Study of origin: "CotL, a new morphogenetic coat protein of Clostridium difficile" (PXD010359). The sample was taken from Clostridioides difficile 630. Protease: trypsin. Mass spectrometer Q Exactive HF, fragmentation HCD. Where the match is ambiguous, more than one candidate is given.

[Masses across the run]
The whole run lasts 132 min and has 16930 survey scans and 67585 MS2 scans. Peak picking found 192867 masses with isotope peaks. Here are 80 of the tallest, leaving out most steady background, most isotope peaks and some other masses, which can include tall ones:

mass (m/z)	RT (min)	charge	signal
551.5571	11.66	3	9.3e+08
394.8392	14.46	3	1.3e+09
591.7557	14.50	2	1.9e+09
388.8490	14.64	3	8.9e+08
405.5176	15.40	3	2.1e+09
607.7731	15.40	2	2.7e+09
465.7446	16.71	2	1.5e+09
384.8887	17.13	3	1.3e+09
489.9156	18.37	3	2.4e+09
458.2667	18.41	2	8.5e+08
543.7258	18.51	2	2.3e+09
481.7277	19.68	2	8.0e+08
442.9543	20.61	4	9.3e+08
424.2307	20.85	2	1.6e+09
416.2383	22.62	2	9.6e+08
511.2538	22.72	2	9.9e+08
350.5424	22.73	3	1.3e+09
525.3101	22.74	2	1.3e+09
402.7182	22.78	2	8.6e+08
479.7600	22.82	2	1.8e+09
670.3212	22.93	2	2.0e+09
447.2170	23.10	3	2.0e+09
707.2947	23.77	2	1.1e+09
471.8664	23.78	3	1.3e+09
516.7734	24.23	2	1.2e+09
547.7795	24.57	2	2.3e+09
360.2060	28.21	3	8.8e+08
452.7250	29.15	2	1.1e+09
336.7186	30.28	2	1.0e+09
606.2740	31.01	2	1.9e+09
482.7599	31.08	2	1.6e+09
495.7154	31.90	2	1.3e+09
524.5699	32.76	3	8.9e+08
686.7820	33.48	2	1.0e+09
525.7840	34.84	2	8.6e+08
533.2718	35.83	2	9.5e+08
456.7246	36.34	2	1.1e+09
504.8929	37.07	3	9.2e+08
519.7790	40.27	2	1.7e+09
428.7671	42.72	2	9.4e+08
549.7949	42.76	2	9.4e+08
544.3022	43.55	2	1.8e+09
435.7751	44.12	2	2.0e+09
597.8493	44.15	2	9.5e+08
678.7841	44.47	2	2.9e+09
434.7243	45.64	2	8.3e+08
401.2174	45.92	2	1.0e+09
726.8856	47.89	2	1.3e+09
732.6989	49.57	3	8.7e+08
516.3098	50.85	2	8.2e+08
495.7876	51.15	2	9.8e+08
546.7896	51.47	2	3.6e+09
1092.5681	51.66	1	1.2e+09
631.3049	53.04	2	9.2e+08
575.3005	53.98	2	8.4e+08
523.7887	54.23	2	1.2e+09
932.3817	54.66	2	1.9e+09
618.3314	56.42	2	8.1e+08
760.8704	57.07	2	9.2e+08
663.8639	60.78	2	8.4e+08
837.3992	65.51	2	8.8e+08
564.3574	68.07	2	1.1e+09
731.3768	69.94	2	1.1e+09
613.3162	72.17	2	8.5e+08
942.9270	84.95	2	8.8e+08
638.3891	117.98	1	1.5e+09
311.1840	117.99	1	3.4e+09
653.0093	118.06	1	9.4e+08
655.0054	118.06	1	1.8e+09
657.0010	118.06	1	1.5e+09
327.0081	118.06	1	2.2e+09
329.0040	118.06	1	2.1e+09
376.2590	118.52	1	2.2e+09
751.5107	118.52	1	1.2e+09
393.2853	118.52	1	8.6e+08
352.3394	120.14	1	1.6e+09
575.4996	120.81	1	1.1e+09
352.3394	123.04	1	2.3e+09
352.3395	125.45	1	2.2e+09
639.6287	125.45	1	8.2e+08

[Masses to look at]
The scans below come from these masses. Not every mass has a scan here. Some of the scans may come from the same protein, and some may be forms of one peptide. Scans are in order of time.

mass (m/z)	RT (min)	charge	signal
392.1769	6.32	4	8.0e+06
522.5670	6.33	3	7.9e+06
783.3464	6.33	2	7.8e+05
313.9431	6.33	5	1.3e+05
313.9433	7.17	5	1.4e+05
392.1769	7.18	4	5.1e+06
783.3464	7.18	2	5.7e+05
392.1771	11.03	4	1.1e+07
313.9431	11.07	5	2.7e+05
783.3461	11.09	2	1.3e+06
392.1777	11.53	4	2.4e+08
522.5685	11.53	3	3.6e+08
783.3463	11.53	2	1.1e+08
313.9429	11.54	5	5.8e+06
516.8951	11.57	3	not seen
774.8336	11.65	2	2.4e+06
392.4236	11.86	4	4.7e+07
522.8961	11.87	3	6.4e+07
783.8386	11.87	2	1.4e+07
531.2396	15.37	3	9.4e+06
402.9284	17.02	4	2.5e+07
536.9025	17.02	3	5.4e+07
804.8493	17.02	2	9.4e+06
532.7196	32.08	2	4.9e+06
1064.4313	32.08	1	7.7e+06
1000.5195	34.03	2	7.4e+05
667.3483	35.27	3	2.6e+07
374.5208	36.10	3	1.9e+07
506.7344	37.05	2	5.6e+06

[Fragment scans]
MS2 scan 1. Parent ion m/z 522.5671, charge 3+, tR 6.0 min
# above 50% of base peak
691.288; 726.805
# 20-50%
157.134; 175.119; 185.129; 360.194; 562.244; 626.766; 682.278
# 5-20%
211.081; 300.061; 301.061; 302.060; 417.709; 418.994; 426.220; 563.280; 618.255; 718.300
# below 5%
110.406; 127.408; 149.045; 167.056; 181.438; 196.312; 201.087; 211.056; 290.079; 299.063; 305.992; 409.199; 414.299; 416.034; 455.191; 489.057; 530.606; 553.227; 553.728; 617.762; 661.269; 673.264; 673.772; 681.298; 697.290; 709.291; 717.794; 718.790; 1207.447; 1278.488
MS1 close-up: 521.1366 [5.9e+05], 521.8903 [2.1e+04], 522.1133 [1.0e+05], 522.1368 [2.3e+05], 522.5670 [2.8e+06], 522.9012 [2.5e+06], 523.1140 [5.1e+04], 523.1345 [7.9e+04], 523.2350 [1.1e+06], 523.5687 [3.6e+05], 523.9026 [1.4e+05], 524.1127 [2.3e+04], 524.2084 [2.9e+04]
Possible sequences:
  LAEEC[Carbamidomethyl]EDRHNHR | 99%
From: YmaF family (BN1095_1300077, A0A031WGR9)
Peak identities:
- y1, 175.119
- y3, 426.220
- y4, 563.280
- y5^2+, 360.194
- y6^2+, 417.709
- y8^2+, 562.244
- y9^2+, 626.766
- y10^2+, 691.288
- y11^2+, 726.805
- b2, 185.129
- y3-NH3, 409.199
- y8-NH3^2+, 553.728
- y9-H2O^2+, 617.762
- y9-NH3^2+, 618.255
- y10-H2O^2+, 682.278
- y11-H2O^2+, 717.794
- y11-NH3^2+, 718.300
- a2, 157.134
- AE internal, 201.087
- EC[Carbamidomethyl] internal, 290.079

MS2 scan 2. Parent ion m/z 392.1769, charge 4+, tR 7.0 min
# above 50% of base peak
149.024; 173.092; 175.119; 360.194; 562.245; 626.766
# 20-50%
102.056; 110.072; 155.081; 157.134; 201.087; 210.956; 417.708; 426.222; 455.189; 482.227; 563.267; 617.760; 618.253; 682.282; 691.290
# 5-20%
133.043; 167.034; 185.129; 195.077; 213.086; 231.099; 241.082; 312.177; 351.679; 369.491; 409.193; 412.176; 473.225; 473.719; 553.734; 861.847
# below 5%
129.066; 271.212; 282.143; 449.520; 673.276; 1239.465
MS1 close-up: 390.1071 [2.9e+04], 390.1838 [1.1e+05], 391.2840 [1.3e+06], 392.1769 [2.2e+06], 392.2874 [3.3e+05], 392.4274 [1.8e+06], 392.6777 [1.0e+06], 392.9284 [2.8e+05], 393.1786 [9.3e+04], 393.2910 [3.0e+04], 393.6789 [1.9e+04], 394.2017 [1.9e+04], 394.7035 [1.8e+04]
The same neutral mass as scan 1, at another charge. The peaks in common include that scan's b2, y1, y3, y5^2+, y6^2+, y8^2+, y9^2+ and y10^2+.
Possible sequences:
  LAEEC[Carbamidomethyl]EDRHNHR | 99%
From: YmaF family (BN1095_1300077, A0A031WGR9)
Peak identities:
- y1, 175.119
- y2, 312.177
- y3, 426.222
- y4^2+, 282.143
- y5^2+, 360.194
- y6^2+, 417.708
- y7^2+, 482.227
- y8^2+, 562.245
- y9^2+, 626.766
- y10^2+, 691.290
- b2, 185.129
- y3-NH3, 409.193
- y5-NH3^2+, 351.679
- y7-H2O^2+, 473.225
- y7-NH3^2+, 473.719
- y8-NH3^2+, 553.734
- y9-H2O^2+, 617.760
- y9-NH3^2+, 618.253
- y10-H2O^2+, 682.282
- a2, 157.134
- AE-CO internal, 173.092
- AE internal, 201.087
- imm. E, 102.056
- imm. H, 110.072
- imm. C(cam), 133.043

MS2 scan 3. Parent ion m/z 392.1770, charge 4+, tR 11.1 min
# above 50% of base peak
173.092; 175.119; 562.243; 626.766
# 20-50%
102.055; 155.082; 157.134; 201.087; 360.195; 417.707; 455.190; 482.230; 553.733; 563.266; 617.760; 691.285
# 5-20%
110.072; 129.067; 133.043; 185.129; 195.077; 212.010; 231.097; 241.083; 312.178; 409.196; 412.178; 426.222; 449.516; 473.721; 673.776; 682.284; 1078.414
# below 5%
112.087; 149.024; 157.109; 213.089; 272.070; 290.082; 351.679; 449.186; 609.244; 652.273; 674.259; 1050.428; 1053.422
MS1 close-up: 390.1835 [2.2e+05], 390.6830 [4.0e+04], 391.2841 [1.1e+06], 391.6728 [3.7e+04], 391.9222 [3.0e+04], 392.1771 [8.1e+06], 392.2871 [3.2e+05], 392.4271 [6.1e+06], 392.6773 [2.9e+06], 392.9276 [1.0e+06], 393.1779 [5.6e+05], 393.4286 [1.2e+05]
Same precursor as scan 2, but 4 min later. Shared peaks include scan 2's y2, y3, y5^2+, y6^2+, y7^2+, y8^2+, y9^2+ and y10^2+.
Possible sequences:
  LAEEC[Carbamidomethyl]EDRHNHR | 99%
From: YmaF family (BN1095_1300077, A0A031WGR9)
Peak identities:
- y1, 175.119
- y2, 312.178
- y3, 426.222
- y5^2+, 360.195
- y6^2+, 417.707
- y7^2+, 482.230
- y8^2+, 562.243
- y9^2+, 626.766
- y10^2+, 691.285
- b2, 185.129
- y1-H2O, 157.109
- y3-NH3, 409.196
- y5-NH3^2+, 351.679
- y7-NH3^2+, 473.721
- y8-NH3^2+, 553.733
- y9-H2O^2+, 617.760
- y10-H2O^2+, 682.284
- a2, 157.134
- AE-CO internal, 173.092
- AE internal, 201.087
- EC[Carbamidomethyl]-H2O internal, 272.070
- EC[Carbamidomethyl] internal, 290.082
- imm. E, 102.055
- imm. H, 110.072
- imm. R-NH3, 112.087
- imm. C(cam), 133.043

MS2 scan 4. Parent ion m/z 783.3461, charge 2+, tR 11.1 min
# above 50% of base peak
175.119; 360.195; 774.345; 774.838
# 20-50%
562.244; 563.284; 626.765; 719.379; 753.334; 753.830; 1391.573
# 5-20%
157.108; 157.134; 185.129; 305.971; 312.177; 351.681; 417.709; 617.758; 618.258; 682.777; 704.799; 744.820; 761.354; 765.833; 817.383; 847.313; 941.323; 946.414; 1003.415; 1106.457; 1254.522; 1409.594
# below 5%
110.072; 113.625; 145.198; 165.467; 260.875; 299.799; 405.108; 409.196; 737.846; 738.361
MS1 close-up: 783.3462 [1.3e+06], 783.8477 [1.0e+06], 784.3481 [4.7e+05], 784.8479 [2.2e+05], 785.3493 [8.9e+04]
The same neutral mass as scan 2, at another charge, but 4 min later. Recurring here: scan 2's b2, y1, y2, y6^2+, y8^2+ and y9^2+.
Possible sequences:
  LAEEC[Carbamidomethyl]EDRHNHR | 99%
From: YmaF family (BN1095_1300077, A0A031WGR9)
Peak identities:
- y1, 175.119
- y2, 312.177
- y4, 563.284
- y5, 719.379
- y6^2+, 417.709
- y8^2+, 562.244
- y9^2+, 626.765
- b2, 185.129
- b7, 847.313
- b8, 1003.415
- b10, 1254.522
- b11, 1391.573
- y1-H2O, 157.108
- y3-NH3, 409.196
- y6-NH3, 817.383
- y7-NH3, 946.414
- y8-NH3, 1106.457
- y9-H2O^2+, 617.758
- y9-NH3^2+, 618.258
- y10-NH3^2+, 682.777
- a2, 157.134
- parent-H2O^2+, 774.345
- parent-NH3^2+, 774.838
- C[Carbamidomethyl]ED internal, 405.108
- imm. H, 110.072

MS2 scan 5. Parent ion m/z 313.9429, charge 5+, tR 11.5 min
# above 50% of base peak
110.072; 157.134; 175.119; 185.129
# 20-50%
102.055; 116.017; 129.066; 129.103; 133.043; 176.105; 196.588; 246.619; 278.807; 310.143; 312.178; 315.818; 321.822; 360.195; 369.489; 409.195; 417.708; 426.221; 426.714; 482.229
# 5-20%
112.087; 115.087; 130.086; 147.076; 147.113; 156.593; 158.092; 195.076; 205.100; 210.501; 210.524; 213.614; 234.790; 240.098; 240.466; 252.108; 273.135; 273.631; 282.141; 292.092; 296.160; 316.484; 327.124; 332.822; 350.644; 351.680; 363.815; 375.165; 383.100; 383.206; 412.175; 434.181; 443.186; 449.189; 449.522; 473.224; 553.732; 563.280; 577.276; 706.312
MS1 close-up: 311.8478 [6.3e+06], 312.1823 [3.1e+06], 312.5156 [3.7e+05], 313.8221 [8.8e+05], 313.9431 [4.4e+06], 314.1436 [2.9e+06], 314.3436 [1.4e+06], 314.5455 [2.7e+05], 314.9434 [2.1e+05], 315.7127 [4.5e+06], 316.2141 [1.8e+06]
The same neutral mass as scan 2, in a different charge state, but 4 min later. Shared peaks include scan 2's b2, y1, y2, y3, y4^2+, y5^2+, y6^2+ and y7^2+.
Possible sequences:
  LAEEC[Carbamidomethyl]EDRHNHR | 99%
From: YmaF family (BN1095_1300077, A0A031WGR9)
Peak identities:
- y1, 175.119
- y2, 312.178
- y2^2+, 156.593
- y3, 426.221
- y3^2+, 213.614
- y4, 563.280
- y4^2+, 282.141
- y5^2+, 360.195
- y5^3+, 240.466
- y6^2+, 417.708
- y6^3+, 278.807
- y7^2+, 482.229
- y7^3+, 321.822
- y8^3+, 375.165
- b2, 185.129
- y1-NH3, 158.092
- y3-NH3, 409.195
- y3-NH3^2+, 205.100
- y4-NH3^2+, 273.631
- y5-NH3^2+, 351.680
- y7-H2O^2+, 473.224
- y8-NH3^2+, 553.732
- b3-H2O, 296.160
- a2, 157.134
- HN internal, 252.108
- imm. E, 102.055
- imm. H, 110.072
- imm. R-NH3, 112.087
- imm. C(cam), 133.043

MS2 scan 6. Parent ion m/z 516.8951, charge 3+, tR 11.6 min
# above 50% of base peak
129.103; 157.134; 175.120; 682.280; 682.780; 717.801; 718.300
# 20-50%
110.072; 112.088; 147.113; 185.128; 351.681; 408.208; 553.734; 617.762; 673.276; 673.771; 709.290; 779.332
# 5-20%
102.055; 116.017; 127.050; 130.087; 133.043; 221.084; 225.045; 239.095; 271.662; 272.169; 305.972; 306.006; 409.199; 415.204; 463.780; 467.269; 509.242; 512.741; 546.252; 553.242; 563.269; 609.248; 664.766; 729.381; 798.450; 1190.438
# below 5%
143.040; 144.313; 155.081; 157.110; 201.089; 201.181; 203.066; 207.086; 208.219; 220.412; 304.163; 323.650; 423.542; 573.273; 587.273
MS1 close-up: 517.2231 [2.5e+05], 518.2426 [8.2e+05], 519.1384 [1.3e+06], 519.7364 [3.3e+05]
Possible sequences:
  LAEEC[Carbamidomethyl]EDRHN[Ammonia-loss]HR | 40%
  another sequence or form | 60%
From: YmaF family (BN1095_1300077, A0A031WGR9), if the peptide is right
Peak identities:
- y1, 175.120
- y3, 409.199
- y4, 546.252
- y5^2+, 351.681
- y8^2+, 553.734
- y10^2+, 682.780
- y11^2+, 718.300
- b2, 185.128
- y1-H2O, 157.110
- y9-H2O^2+, 609.248
- y10-H2O^2+, 673.771
- y11-H2O^2+, 709.290
- a2, 157.134
- AE internal, 201.089
- imm. E, 102.055
- imm. H, 110.072
- imm. R-NH3, 112.088
- imm. C(cam), 133.043

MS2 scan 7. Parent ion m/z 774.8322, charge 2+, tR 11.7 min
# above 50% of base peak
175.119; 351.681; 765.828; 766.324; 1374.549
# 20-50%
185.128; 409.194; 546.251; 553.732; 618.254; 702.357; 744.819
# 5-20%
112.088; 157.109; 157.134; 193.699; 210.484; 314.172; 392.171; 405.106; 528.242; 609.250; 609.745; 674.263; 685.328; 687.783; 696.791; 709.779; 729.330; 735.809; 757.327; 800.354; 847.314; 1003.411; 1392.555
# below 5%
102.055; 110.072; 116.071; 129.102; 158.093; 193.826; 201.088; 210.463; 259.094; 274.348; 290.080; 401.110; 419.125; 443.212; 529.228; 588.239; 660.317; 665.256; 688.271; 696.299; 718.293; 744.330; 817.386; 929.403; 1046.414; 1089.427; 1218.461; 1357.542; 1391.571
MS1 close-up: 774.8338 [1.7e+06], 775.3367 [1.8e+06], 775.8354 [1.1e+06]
Against scan 4, this peptide measures about 17.03 Da lighter. Recurring here: that scan's b2, b7, b8 and y1. Shifted by that mass, divided by the ion's charge: scan 4's b11 to 1374.549, y4 to 546.251, y5 to 702.357, y8^2+ to 553.732, y9^2+ to 618.254.
Possible sequences:
  LAEEC[Carbamidomethyl]EDRHN[Ammonia-loss]HR | 75%
  another sequence or form | 25%
From: YmaF family (BN1095_1300077, A0A031WGR9), if the peptide is right
Peak identities:
- y1, 175.119
- y3, 409.194
- y4, 546.251
- y5, 702.357
- y6, 817.386
- y8^2+, 553.732
- y9^2+, 618.254
- y11^2+, 718.293
- b2, 185.128
- b3, 314.172
- b4, 443.212
- b7, 847.314
- b8, 1003.411
- b11, 1374.549
- b11^2+, 687.783
- y1-H2O, 157.109
- y1-NH3, 158.093
- y3-NH3, 392.171
- y4-H2O, 528.242
- y4-NH3, 529.228
- y5-NH3, 685.328
- y6-NH3, 800.354
- y7-NH3, 929.403
- y8-NH3, 1089.427
- y9-NH3, 1218.461
- y9-H2O^2+, 609.250
- y9-NH3^2+, 609.745
- y10-NH3^2+, 674.263
- y11-NH3^2+, 709.779
- b11-NH3, 1357.542
- a2, 157.134
- parent-H2O^2+, 765.828
- parent-NH3^2+, 766.324
- AE internal, 201.088
- EE internal, 259.094
- EC[Carbamidomethyl] internal, 290.080
- EEC[Carbamidomethyl]-H2O internal, 401.110
- C[Carbamidomethyl]ED internal, 405.106
- EEC[Carbamidomethyl] internal, 419.125
- imm. E, 102.055
- imm. H, 110.072
- imm. R-NH3, 112.088

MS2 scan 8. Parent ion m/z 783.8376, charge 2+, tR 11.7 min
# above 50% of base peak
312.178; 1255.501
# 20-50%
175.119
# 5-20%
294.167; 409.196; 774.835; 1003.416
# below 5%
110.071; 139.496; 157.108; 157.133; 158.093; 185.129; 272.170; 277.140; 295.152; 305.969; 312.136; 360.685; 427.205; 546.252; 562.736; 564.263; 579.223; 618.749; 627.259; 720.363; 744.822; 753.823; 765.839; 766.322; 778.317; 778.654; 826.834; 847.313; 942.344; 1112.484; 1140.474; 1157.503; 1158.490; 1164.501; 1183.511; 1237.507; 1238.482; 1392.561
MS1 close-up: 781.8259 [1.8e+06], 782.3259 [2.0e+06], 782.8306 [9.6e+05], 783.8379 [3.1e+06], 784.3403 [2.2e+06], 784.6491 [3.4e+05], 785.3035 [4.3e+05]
Against scan 1, this peptide measures about 0.98 Da heavier. Recurring here: scan 1's b2 and y1. Moved by the same mass, divided by the ion's charge: scan 1's y3 to 427.205, y4 to 564.263, y8^2+ to 562.736, y9^2+ to 627.259.
Possible sequences:
  LAEEC[Carbamidomethyl]EDRHN[Deamidated]HR | 99%
From: YmaF family (BN1095_1300077, A0A031WGR9)
Peak identities:
- y1, 175.119
- y2, 312.178
- y3, 427.205
- y4, 564.263
- y5, 720.363
- y8^2+, 562.736
- y9^2+, 627.259
- b2, 185.129
- b7, 847.313
- b8, 1003.416
- b9, 1140.474
- b10, 1255.501
- b11, 1392.561
- y1-H2O, 157.108
- y1-NH3, 158.093
- y2-H2O, 294.167
- y2-NH3, 295.152
- y4-H2O, 546.252
- y6-H2O^2+, 409.196
- y9-NH3^2+, 618.749
- b10-NH3, 1238.482
- a2, 157.133
- a9, 1112.484
- parent-H2O^2+, 774.835
- imm. H, 110.071

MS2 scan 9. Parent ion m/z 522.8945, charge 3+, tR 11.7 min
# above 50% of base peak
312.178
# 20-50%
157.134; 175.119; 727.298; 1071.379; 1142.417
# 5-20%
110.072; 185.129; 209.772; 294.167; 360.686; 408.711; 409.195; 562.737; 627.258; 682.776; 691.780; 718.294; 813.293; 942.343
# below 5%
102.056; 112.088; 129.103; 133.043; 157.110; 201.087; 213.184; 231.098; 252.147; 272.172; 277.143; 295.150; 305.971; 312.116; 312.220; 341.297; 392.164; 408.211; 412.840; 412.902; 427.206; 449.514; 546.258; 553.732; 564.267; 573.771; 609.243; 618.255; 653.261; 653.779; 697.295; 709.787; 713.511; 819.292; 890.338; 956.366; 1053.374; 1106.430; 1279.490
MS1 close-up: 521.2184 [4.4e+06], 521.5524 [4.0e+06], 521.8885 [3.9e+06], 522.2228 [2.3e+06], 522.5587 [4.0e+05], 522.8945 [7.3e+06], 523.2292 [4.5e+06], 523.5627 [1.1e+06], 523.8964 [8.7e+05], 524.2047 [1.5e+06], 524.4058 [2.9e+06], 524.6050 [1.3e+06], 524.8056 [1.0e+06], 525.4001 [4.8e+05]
Same neutral mass as scan 8, at another charge and at about the same time. Recurring here: scan 8's b2, y1, y2, y3, y4, y8^2+ and y9^2+.
Possible sequences:
  LAEEC[Carbamidomethyl]EDRHN[Deamidated]HR | 99%
From: YmaF family (BN1095_1300077, A0A031WGR9)
Peak identities:
- y1, 175.119
- y2, 312.178
- y3, 427.206
- y4, 564.267
- y5^2+, 360.686
- y8^2+, 562.737
- y9^2+, 627.258
- y10^2+, 691.780
- y11^2+, 727.298
- b2, 185.129
- y1-H2O, 157.110
- y2-H2O, 294.167
- y2-NH3, 295.150
- y4-H2O, 546.258
- y6-H2O^2+, 409.195
- y8-H2O^2+, 553.732
- y9-H2O^2+, 618.255
- y10-H2O^2+, 682.776
- y11-H2O^2+, 718.294
- a2, 157.134
- AE internal, 201.087
- imm. E, 102.056
- imm. H, 110.072
- imm. R-NH3, 112.088
- imm. C(cam), 133.043

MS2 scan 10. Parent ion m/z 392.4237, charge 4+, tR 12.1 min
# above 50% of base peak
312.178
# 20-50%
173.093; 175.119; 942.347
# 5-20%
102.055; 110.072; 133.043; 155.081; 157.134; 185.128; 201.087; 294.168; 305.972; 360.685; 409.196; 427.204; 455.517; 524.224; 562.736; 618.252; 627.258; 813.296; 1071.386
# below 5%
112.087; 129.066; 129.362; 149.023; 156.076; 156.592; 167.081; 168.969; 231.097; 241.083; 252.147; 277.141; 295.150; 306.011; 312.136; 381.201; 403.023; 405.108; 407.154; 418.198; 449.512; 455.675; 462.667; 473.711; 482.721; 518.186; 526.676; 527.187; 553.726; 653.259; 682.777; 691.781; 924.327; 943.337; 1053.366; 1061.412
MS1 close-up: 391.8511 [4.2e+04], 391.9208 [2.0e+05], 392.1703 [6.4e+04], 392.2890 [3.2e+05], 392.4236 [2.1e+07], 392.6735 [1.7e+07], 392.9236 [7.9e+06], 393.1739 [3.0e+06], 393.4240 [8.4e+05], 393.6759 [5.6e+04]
Same neutral mass as scan 9, in a different charge state and at about the same time. Shared peaks include that scan's b2, y1, y2, y3, y5^2+, y8^2+, y9^2+ and y10^2+.
Possible sequences:
  LAEEC[Carbamidomethyl]EDRHN[Deamidated]HR | 99%
From: YmaF family (BN1095_1300077, A0A031WGR9)
Peak identities:
- y1, 175.119
- y2, 312.178
- y2^2+, 156.592
- y3, 427.204
- y5^2+, 360.685
- y6^2+, 418.198
- y7^2+, 482.721
- y8^2+, 562.736
- y9^2+, 627.258
- y10^2+, 691.781
- b2, 185.128
- y2-H2O, 294.168
- y2-NH3, 295.150
- y6-H2O^2+, 409.196
- y7-H2O^2+, 473.711
- y8-H2O^2+, 553.726
- y9-H2O^2+, 618.252
- y10-H2O^2+, 682.777
- a2, 157.134
- AE-CO internal, 173.093
- AE internal, 201.087
- C[Carbamidomethyl]ED internal, 405.108
- DRHN[Deamidated] internal, 524.224
- imm. E, 102.055
- imm. H, 110.072
- imm. R-NH3, 112.087
- imm. C(cam), 133.043

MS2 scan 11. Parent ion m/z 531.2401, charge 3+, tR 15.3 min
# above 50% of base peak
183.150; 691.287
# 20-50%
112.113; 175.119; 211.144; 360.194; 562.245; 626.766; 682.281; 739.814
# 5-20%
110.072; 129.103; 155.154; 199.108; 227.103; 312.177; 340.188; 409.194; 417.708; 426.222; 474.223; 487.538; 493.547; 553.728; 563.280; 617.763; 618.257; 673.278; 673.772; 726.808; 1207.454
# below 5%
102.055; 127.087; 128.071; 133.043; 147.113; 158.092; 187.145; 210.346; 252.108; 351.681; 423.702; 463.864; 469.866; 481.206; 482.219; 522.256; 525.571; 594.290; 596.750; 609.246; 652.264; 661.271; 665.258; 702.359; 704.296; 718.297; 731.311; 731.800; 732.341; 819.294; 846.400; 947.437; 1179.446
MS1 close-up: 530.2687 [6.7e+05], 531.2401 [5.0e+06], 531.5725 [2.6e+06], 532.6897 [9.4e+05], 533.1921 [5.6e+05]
Against scan 1, the neutral mass is about 26.02 Da heavier. The peaks in common include scan 1's y3, y4, y5^2+, y6^2+, y8^2+, y9^2+, y10^2+ and y11^2+. Moved by the same mass: scan 1's b2 to 211.144.
Possible sequences:
  [Delta:H(2)C(2)]-LAEEC[Carbamidomethyl]EDRHNHR | 85%
  another sequence or form | 15%
From: YmaF family (BN1095_1300077, A0A031WGR9)
Peak identities:
- y1, 175.119
- y2, 312.177
- y3, 426.222
- y4, 563.280
- y5^2+, 360.194
- y6^2+, 417.708
- y8^2+, 562.245
- y9^2+, 626.766
- y10^2+, 691.287
- y11^2+, 726.808
- b2, 211.144
- b3, 340.188
- y1-NH3, 158.092
- y3-NH3, 409.194
- y5-NH3, 702.359
- y5-NH3^2+, 351.681
- y8-NH3^2+, 553.728
- y9-H2O^2+, 617.763
- y9-NH3^2+, 618.257
- y10-H2O^2+, 682.281
- y11-NH3^2+, 718.297
- a1, 112.113
- a2, 183.150
- HN internal, 252.108
- imm. E, 102.055
- imm. H, 110.072
- imm. C(cam), 133.043

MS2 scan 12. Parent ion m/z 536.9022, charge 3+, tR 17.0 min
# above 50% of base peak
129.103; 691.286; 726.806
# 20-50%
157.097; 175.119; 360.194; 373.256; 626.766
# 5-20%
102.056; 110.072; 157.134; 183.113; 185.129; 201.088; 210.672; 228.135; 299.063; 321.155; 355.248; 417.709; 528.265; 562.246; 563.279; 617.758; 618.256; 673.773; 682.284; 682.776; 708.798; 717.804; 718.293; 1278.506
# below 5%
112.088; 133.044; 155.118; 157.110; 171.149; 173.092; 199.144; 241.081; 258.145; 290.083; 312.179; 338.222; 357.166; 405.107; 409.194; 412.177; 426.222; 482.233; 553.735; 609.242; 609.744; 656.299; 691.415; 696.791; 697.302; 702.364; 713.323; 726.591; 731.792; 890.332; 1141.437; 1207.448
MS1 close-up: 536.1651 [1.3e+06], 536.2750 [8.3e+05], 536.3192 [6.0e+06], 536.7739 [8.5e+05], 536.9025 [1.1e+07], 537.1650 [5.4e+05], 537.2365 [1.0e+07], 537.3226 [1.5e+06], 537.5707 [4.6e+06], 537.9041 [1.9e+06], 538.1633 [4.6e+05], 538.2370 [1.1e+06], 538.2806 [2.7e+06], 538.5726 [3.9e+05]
Against scan 1, this peptide measures about 43.01 Da heavier. Shared peaks include scan 1's y3, y4, y5^2+, y6^2+, y8^2+, y9^2+, y10^2+ and y11^2+. Shifted by that mass: scan 1's b2 to 228.135.
Possible sequences:
  [Carbamyl]-LAEEC[Carbamidomethyl]EDRHNHR | 85%
  another sequence or form | 15%
From: YmaF family (BN1095_1300077, A0A031WGR9)
Peak identities:
- y1, 175.119
- y2, 312.179
- y3, 426.222
- y4, 563.279
- y5^2+, 360.194
- y6^2+, 417.709
- y7^2+, 482.233
- y8^2+, 562.246
- y9^2+, 626.766
- y10^2+, 691.286
- y11^2+, 726.806
- b1, 157.097
- b2, 228.135
- b7, 890.332
- b11^2+, 717.804
- y1-H2O, 157.110
- y3-NH3, 409.194
- y5-NH3, 702.364
- y8-NH3^2+, 553.735
- y9-H2O^2+, 617.758
- y9-NH3^2+, 618.256
- y10-H2O^2+, 682.284
- y10-NH3^2+, 682.776
- y11-NH3^2+, 718.293
- b11-H2O^2+, 708.798
- a1, 129.103
- AE-CO internal, 173.092
- AE internal, 201.088
- EC[Carbamidomethyl] internal, 290.083
- C[Carbamidomethyl]ED internal, 405.107
- imm. E, 102.056
- imm. H, 110.072
- imm. R-NH3, 112.088
- imm. C(cam), 133.044

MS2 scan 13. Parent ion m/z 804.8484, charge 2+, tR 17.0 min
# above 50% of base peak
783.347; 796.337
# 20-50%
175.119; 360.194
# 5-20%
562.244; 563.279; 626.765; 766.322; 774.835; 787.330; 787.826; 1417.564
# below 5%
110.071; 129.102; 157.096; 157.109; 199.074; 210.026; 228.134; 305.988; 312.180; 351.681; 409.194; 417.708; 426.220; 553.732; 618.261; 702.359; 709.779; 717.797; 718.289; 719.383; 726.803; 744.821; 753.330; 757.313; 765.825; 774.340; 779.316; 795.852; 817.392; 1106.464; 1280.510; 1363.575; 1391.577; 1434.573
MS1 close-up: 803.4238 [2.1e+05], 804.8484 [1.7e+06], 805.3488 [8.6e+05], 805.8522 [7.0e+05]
Same neutral mass as scan 12, at another charge and at about the same time. Shared peaks include scan 12's y1, y2, y3, y4, y6^2+, y8^2+, y9^2+ and y11^2+.
Possible sequences:
  [Carbamyl]-LAEEC[Carbamidomethyl]EDRHNHR | 85%
  another sequence or form | 15%
From: YmaF family (BN1095_1300077, A0A031WGR9)
Peak identities:
- y1, 175.119
- y2, 312.180
- y3, 426.220
- y4, 563.279
- y5, 719.383
- y6^2+, 417.708
- y8^2+, 562.244
- y9^2+, 626.765
- y11^2+, 726.803
- b1, 157.096
- b2, 228.134
- b11, 1434.573
- b11^2+, 717.797
- y1-H2O, 157.109
- y3-NH3, 409.194
- y5-NH3, 702.359
- y8-NH3, 1106.464
- y8-NH3^2+, 553.732
- y11-NH3^2+, 718.289
- b10-NH3, 1280.510
- b11-NH3, 1417.564
- a1, 129.102
- parent-H2O^2+, 795.852
- parent-NH3^2+, 796.337
- imm. H, 110.071

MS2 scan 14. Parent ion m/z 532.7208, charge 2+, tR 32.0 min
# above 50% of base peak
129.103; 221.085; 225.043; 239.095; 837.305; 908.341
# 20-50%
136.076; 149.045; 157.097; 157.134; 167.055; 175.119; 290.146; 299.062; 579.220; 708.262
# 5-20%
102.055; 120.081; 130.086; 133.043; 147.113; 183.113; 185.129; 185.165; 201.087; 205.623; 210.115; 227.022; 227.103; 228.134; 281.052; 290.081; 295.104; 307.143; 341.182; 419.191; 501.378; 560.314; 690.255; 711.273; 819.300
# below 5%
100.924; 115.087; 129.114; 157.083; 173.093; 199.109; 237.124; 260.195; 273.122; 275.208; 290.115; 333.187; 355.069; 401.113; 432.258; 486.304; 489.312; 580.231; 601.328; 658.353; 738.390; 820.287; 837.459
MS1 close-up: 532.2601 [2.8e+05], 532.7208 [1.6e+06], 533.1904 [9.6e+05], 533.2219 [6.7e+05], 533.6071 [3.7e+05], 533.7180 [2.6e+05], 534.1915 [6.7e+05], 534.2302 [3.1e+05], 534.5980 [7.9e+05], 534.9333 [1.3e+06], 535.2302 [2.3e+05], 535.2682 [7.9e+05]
Relative to scan 13, the neutral mass is about 544.26 Da lighter. Shared peaks include that scan's b1, b2 and y1. Shifted by that mass, divided by the ion's charge: that scan's y8^2+ to 290.115 (y4^2+ here).
Possible sequences:
  [Carbamyl]-LAEEC[Carbamidomethyl]EDR | 85%
  another sequence or form | 15%
From: YmaF family (BN1095_1300077, A0A031WGR9)
Peak identities:
- y1, 175.119
- y2, 290.146
- y3, 419.191
- y4, 579.220
- y4^2+, 290.115
- y5, 708.262
- y6, 837.305
- y7, 908.341
- b1, 157.097
- b2, 228.134
- y2-NH3, 273.122
- y5-H2O, 690.255
- y6-H2O, 819.300
- a1, 129.103
- AE-CO internal, 173.093
- AE internal, 201.087
- EC[Carbamidomethyl] internal, 290.081
- imm. E, 102.055
- imm. R, 129.114
- imm. C(cam), 133.043

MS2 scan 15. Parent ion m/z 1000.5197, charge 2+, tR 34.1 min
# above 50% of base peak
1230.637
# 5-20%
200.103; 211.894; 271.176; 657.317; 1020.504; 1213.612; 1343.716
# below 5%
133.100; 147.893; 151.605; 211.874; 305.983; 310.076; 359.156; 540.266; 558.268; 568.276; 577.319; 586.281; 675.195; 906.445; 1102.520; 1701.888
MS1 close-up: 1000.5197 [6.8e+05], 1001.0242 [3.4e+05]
Possible sequences:
  AAGVTGEAIPINGGTNHVH[Carbamidomethyl]K | 20%
  AAGVTGEAIPINGGTNH[Carbamidomethyl]VHK | 20%
  another sequence or form | 60%
From: YmaF family (BN1095_1300077, A0A031WGR9), if the peptide is right
Peak identities (first sequence):
- y4, 577.319
- y8, 906.445
- y9, 1020.504
- y11, 1230.637
- y12, 1343.716
- y16, 1701.888
- b3, 200.103
- b7, 586.281
- b8, 657.317
- y11-NH3, 1213.612
- b7-H2O, 568.276
- TGEA internal, 359.156

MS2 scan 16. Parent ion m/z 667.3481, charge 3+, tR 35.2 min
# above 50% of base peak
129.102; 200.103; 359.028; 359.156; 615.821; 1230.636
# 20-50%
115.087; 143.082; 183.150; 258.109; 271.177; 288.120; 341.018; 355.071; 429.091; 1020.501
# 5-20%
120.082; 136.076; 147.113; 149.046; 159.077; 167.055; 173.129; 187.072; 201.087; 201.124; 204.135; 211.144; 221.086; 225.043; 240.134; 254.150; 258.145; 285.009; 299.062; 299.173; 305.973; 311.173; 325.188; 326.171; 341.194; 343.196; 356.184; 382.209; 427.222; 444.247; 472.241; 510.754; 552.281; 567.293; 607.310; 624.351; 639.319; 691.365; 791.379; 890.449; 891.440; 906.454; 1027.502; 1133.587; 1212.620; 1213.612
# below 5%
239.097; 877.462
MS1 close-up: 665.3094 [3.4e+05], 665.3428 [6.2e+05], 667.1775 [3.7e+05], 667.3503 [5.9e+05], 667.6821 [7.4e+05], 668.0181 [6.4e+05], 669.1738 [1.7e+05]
Possible sequences:
  AAGVTGEAIPINGGTNHVH[Carbamidomethyl]K | 70%
  another sequence or form | 30%
From: YmaF family (BN1095_1300077, A0A031WGR9), if the peptide is right
Peak identities:
- y1, 147.113
- y2, 341.194
- y5, 691.365
- y8, 906.454
- y9, 1020.501
- y9^2+, 510.754
- y10, 1133.587
- y10^2+, 567.293
- y11, 1230.636
- y11^2+, 615.821
- b2, 143.082
- b3, 200.103
- b4, 299.173
- y1-H2O, 129.102
- y11-H2O, 1212.620
- y11-NH3, 1213.612
- y11-NH3^2+, 607.310
- b5-H2O, 382.209
- a2, 115.087
- a4, 271.177
- GVT-H2O internal, 240.134
- GEA internal, 258.109
- GVT internal, 258.145
- TGE internal, 288.120
- PIN internal, 325.188
- TGEA internal, 359.156

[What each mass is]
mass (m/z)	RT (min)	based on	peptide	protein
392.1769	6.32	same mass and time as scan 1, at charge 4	LAEEC[Carbamidomethyl]EDRHNHR	YmaF family (A0A031WGR9)
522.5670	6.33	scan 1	LAEEC[Carbamidomethyl]EDRHNHR	YmaF family (A0A031WGR9)
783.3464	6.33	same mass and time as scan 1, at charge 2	LAEEC[Carbamidomethyl]EDRHNHR	YmaF family (A0A031WGR9)
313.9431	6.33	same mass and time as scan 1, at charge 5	LAEEC[Carbamidomethyl]EDRHNHR	YmaF family (A0A031WGR9)
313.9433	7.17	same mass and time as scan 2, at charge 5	LAEEC[Carbamidomethyl]EDRHNHR	YmaF family (A0A031WGR9)
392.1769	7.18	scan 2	LAEEC[Carbamidomethyl]EDRHNHR	YmaF family (A0A031WGR9)
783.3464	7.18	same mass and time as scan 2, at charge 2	LAEEC[Carbamidomethyl]EDRHNHR	YmaF family (A0A031WGR9)
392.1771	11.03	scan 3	LAEEC[Carbamidomethyl]EDRHNHR	YmaF family (A0A031WGR9)
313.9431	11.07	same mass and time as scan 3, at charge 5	LAEEC[Carbamidomethyl]EDRHNHR	YmaF family (A0A031WGR9)
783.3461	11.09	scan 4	LAEEC[Carbamidomethyl]EDRHNHR	YmaF family (A0A031WGR9)
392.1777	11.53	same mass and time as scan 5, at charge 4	LAEEC[Carbamidomethyl]EDRHNHR	YmaF family (A0A031WGR9)
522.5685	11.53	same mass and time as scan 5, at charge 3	LAEEC[Carbamidomethyl]EDRHNHR	YmaF family (A0A031WGR9)
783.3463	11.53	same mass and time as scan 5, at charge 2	LAEEC[Carbamidomethyl]EDRHNHR	YmaF family (A0A031WGR9)
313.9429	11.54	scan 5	LAEEC[Carbamidomethyl]EDRHNHR	YmaF family (A0A031WGR9)
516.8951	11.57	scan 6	LAEEC[Carbamidomethyl]EDRHN[Ammonia-loss]HR (only a guess)	YmaF family (A0A031WGR9), if the peptide is right
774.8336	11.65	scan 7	LAEEC[Carbamidomethyl]EDRHN[Ammonia-loss]HR (uncertain)	YmaF family (A0A031WGR9), if the peptide is right
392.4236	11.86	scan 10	LAEEC[Carbamidomethyl]EDRHN[Deamidated]HR	YmaF family (A0A031WGR9)
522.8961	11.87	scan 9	LAEEC[Carbamidomethyl]EDRHN[Deamidated]HR	YmaF family (A0A031WGR9)
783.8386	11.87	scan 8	LAEEC[Carbamidomethyl]EDRHN[Deamidated]HR	YmaF family (A0A031WGR9)
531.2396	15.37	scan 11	[Delta:H(2)C(2)]-LAEEC[Carbamidomethyl]EDRHNHR	YmaF family (A0A031WGR9)
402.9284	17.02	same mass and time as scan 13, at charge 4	[Carbamyl]-LAEEC[Carbamidomethyl]EDRHNHR	YmaF family (A0A031WGR9)
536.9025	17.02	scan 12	[Carbamyl]-LAEEC[Carbamidomethyl]EDRHNHR	YmaF family (A0A031WGR9)
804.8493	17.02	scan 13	[Carbamyl]-LAEEC[Carbamidomethyl]EDRHNHR	YmaF family (A0A031WGR9)
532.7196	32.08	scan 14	[Carbamyl]-LAEEC[Carbamidomethyl]EDR	YmaF family (A0A031WGR9)
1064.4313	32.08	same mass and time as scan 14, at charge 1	[Carbamyl]-LAEEC[Carbamidomethyl]EDR	YmaF family (A0A031WGR9)
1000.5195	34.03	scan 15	AAGVTGEAIPINGGTNHVH[Carbamidomethyl]K (only a guess)	YmaF family (A0A031WGR9), if the peptide is right
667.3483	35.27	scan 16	AAGVTGEAIPINGGTNHVH[Carbamidomethyl]K (uncertain)	YmaF family (A0A031WGR9), if the peptide is right
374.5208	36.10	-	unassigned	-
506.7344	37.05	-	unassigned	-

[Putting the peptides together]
- Scans 1, 2, 3, 4, 5, 8, 9, 10, 11, 12, 13 and 14: 2 peptides of YmaF family (BN1095_1300077, A0A031WGR9). These scans cover residues 44-55 of its 134 residues. Scans 6, 7, 15 and 16 may belong here too.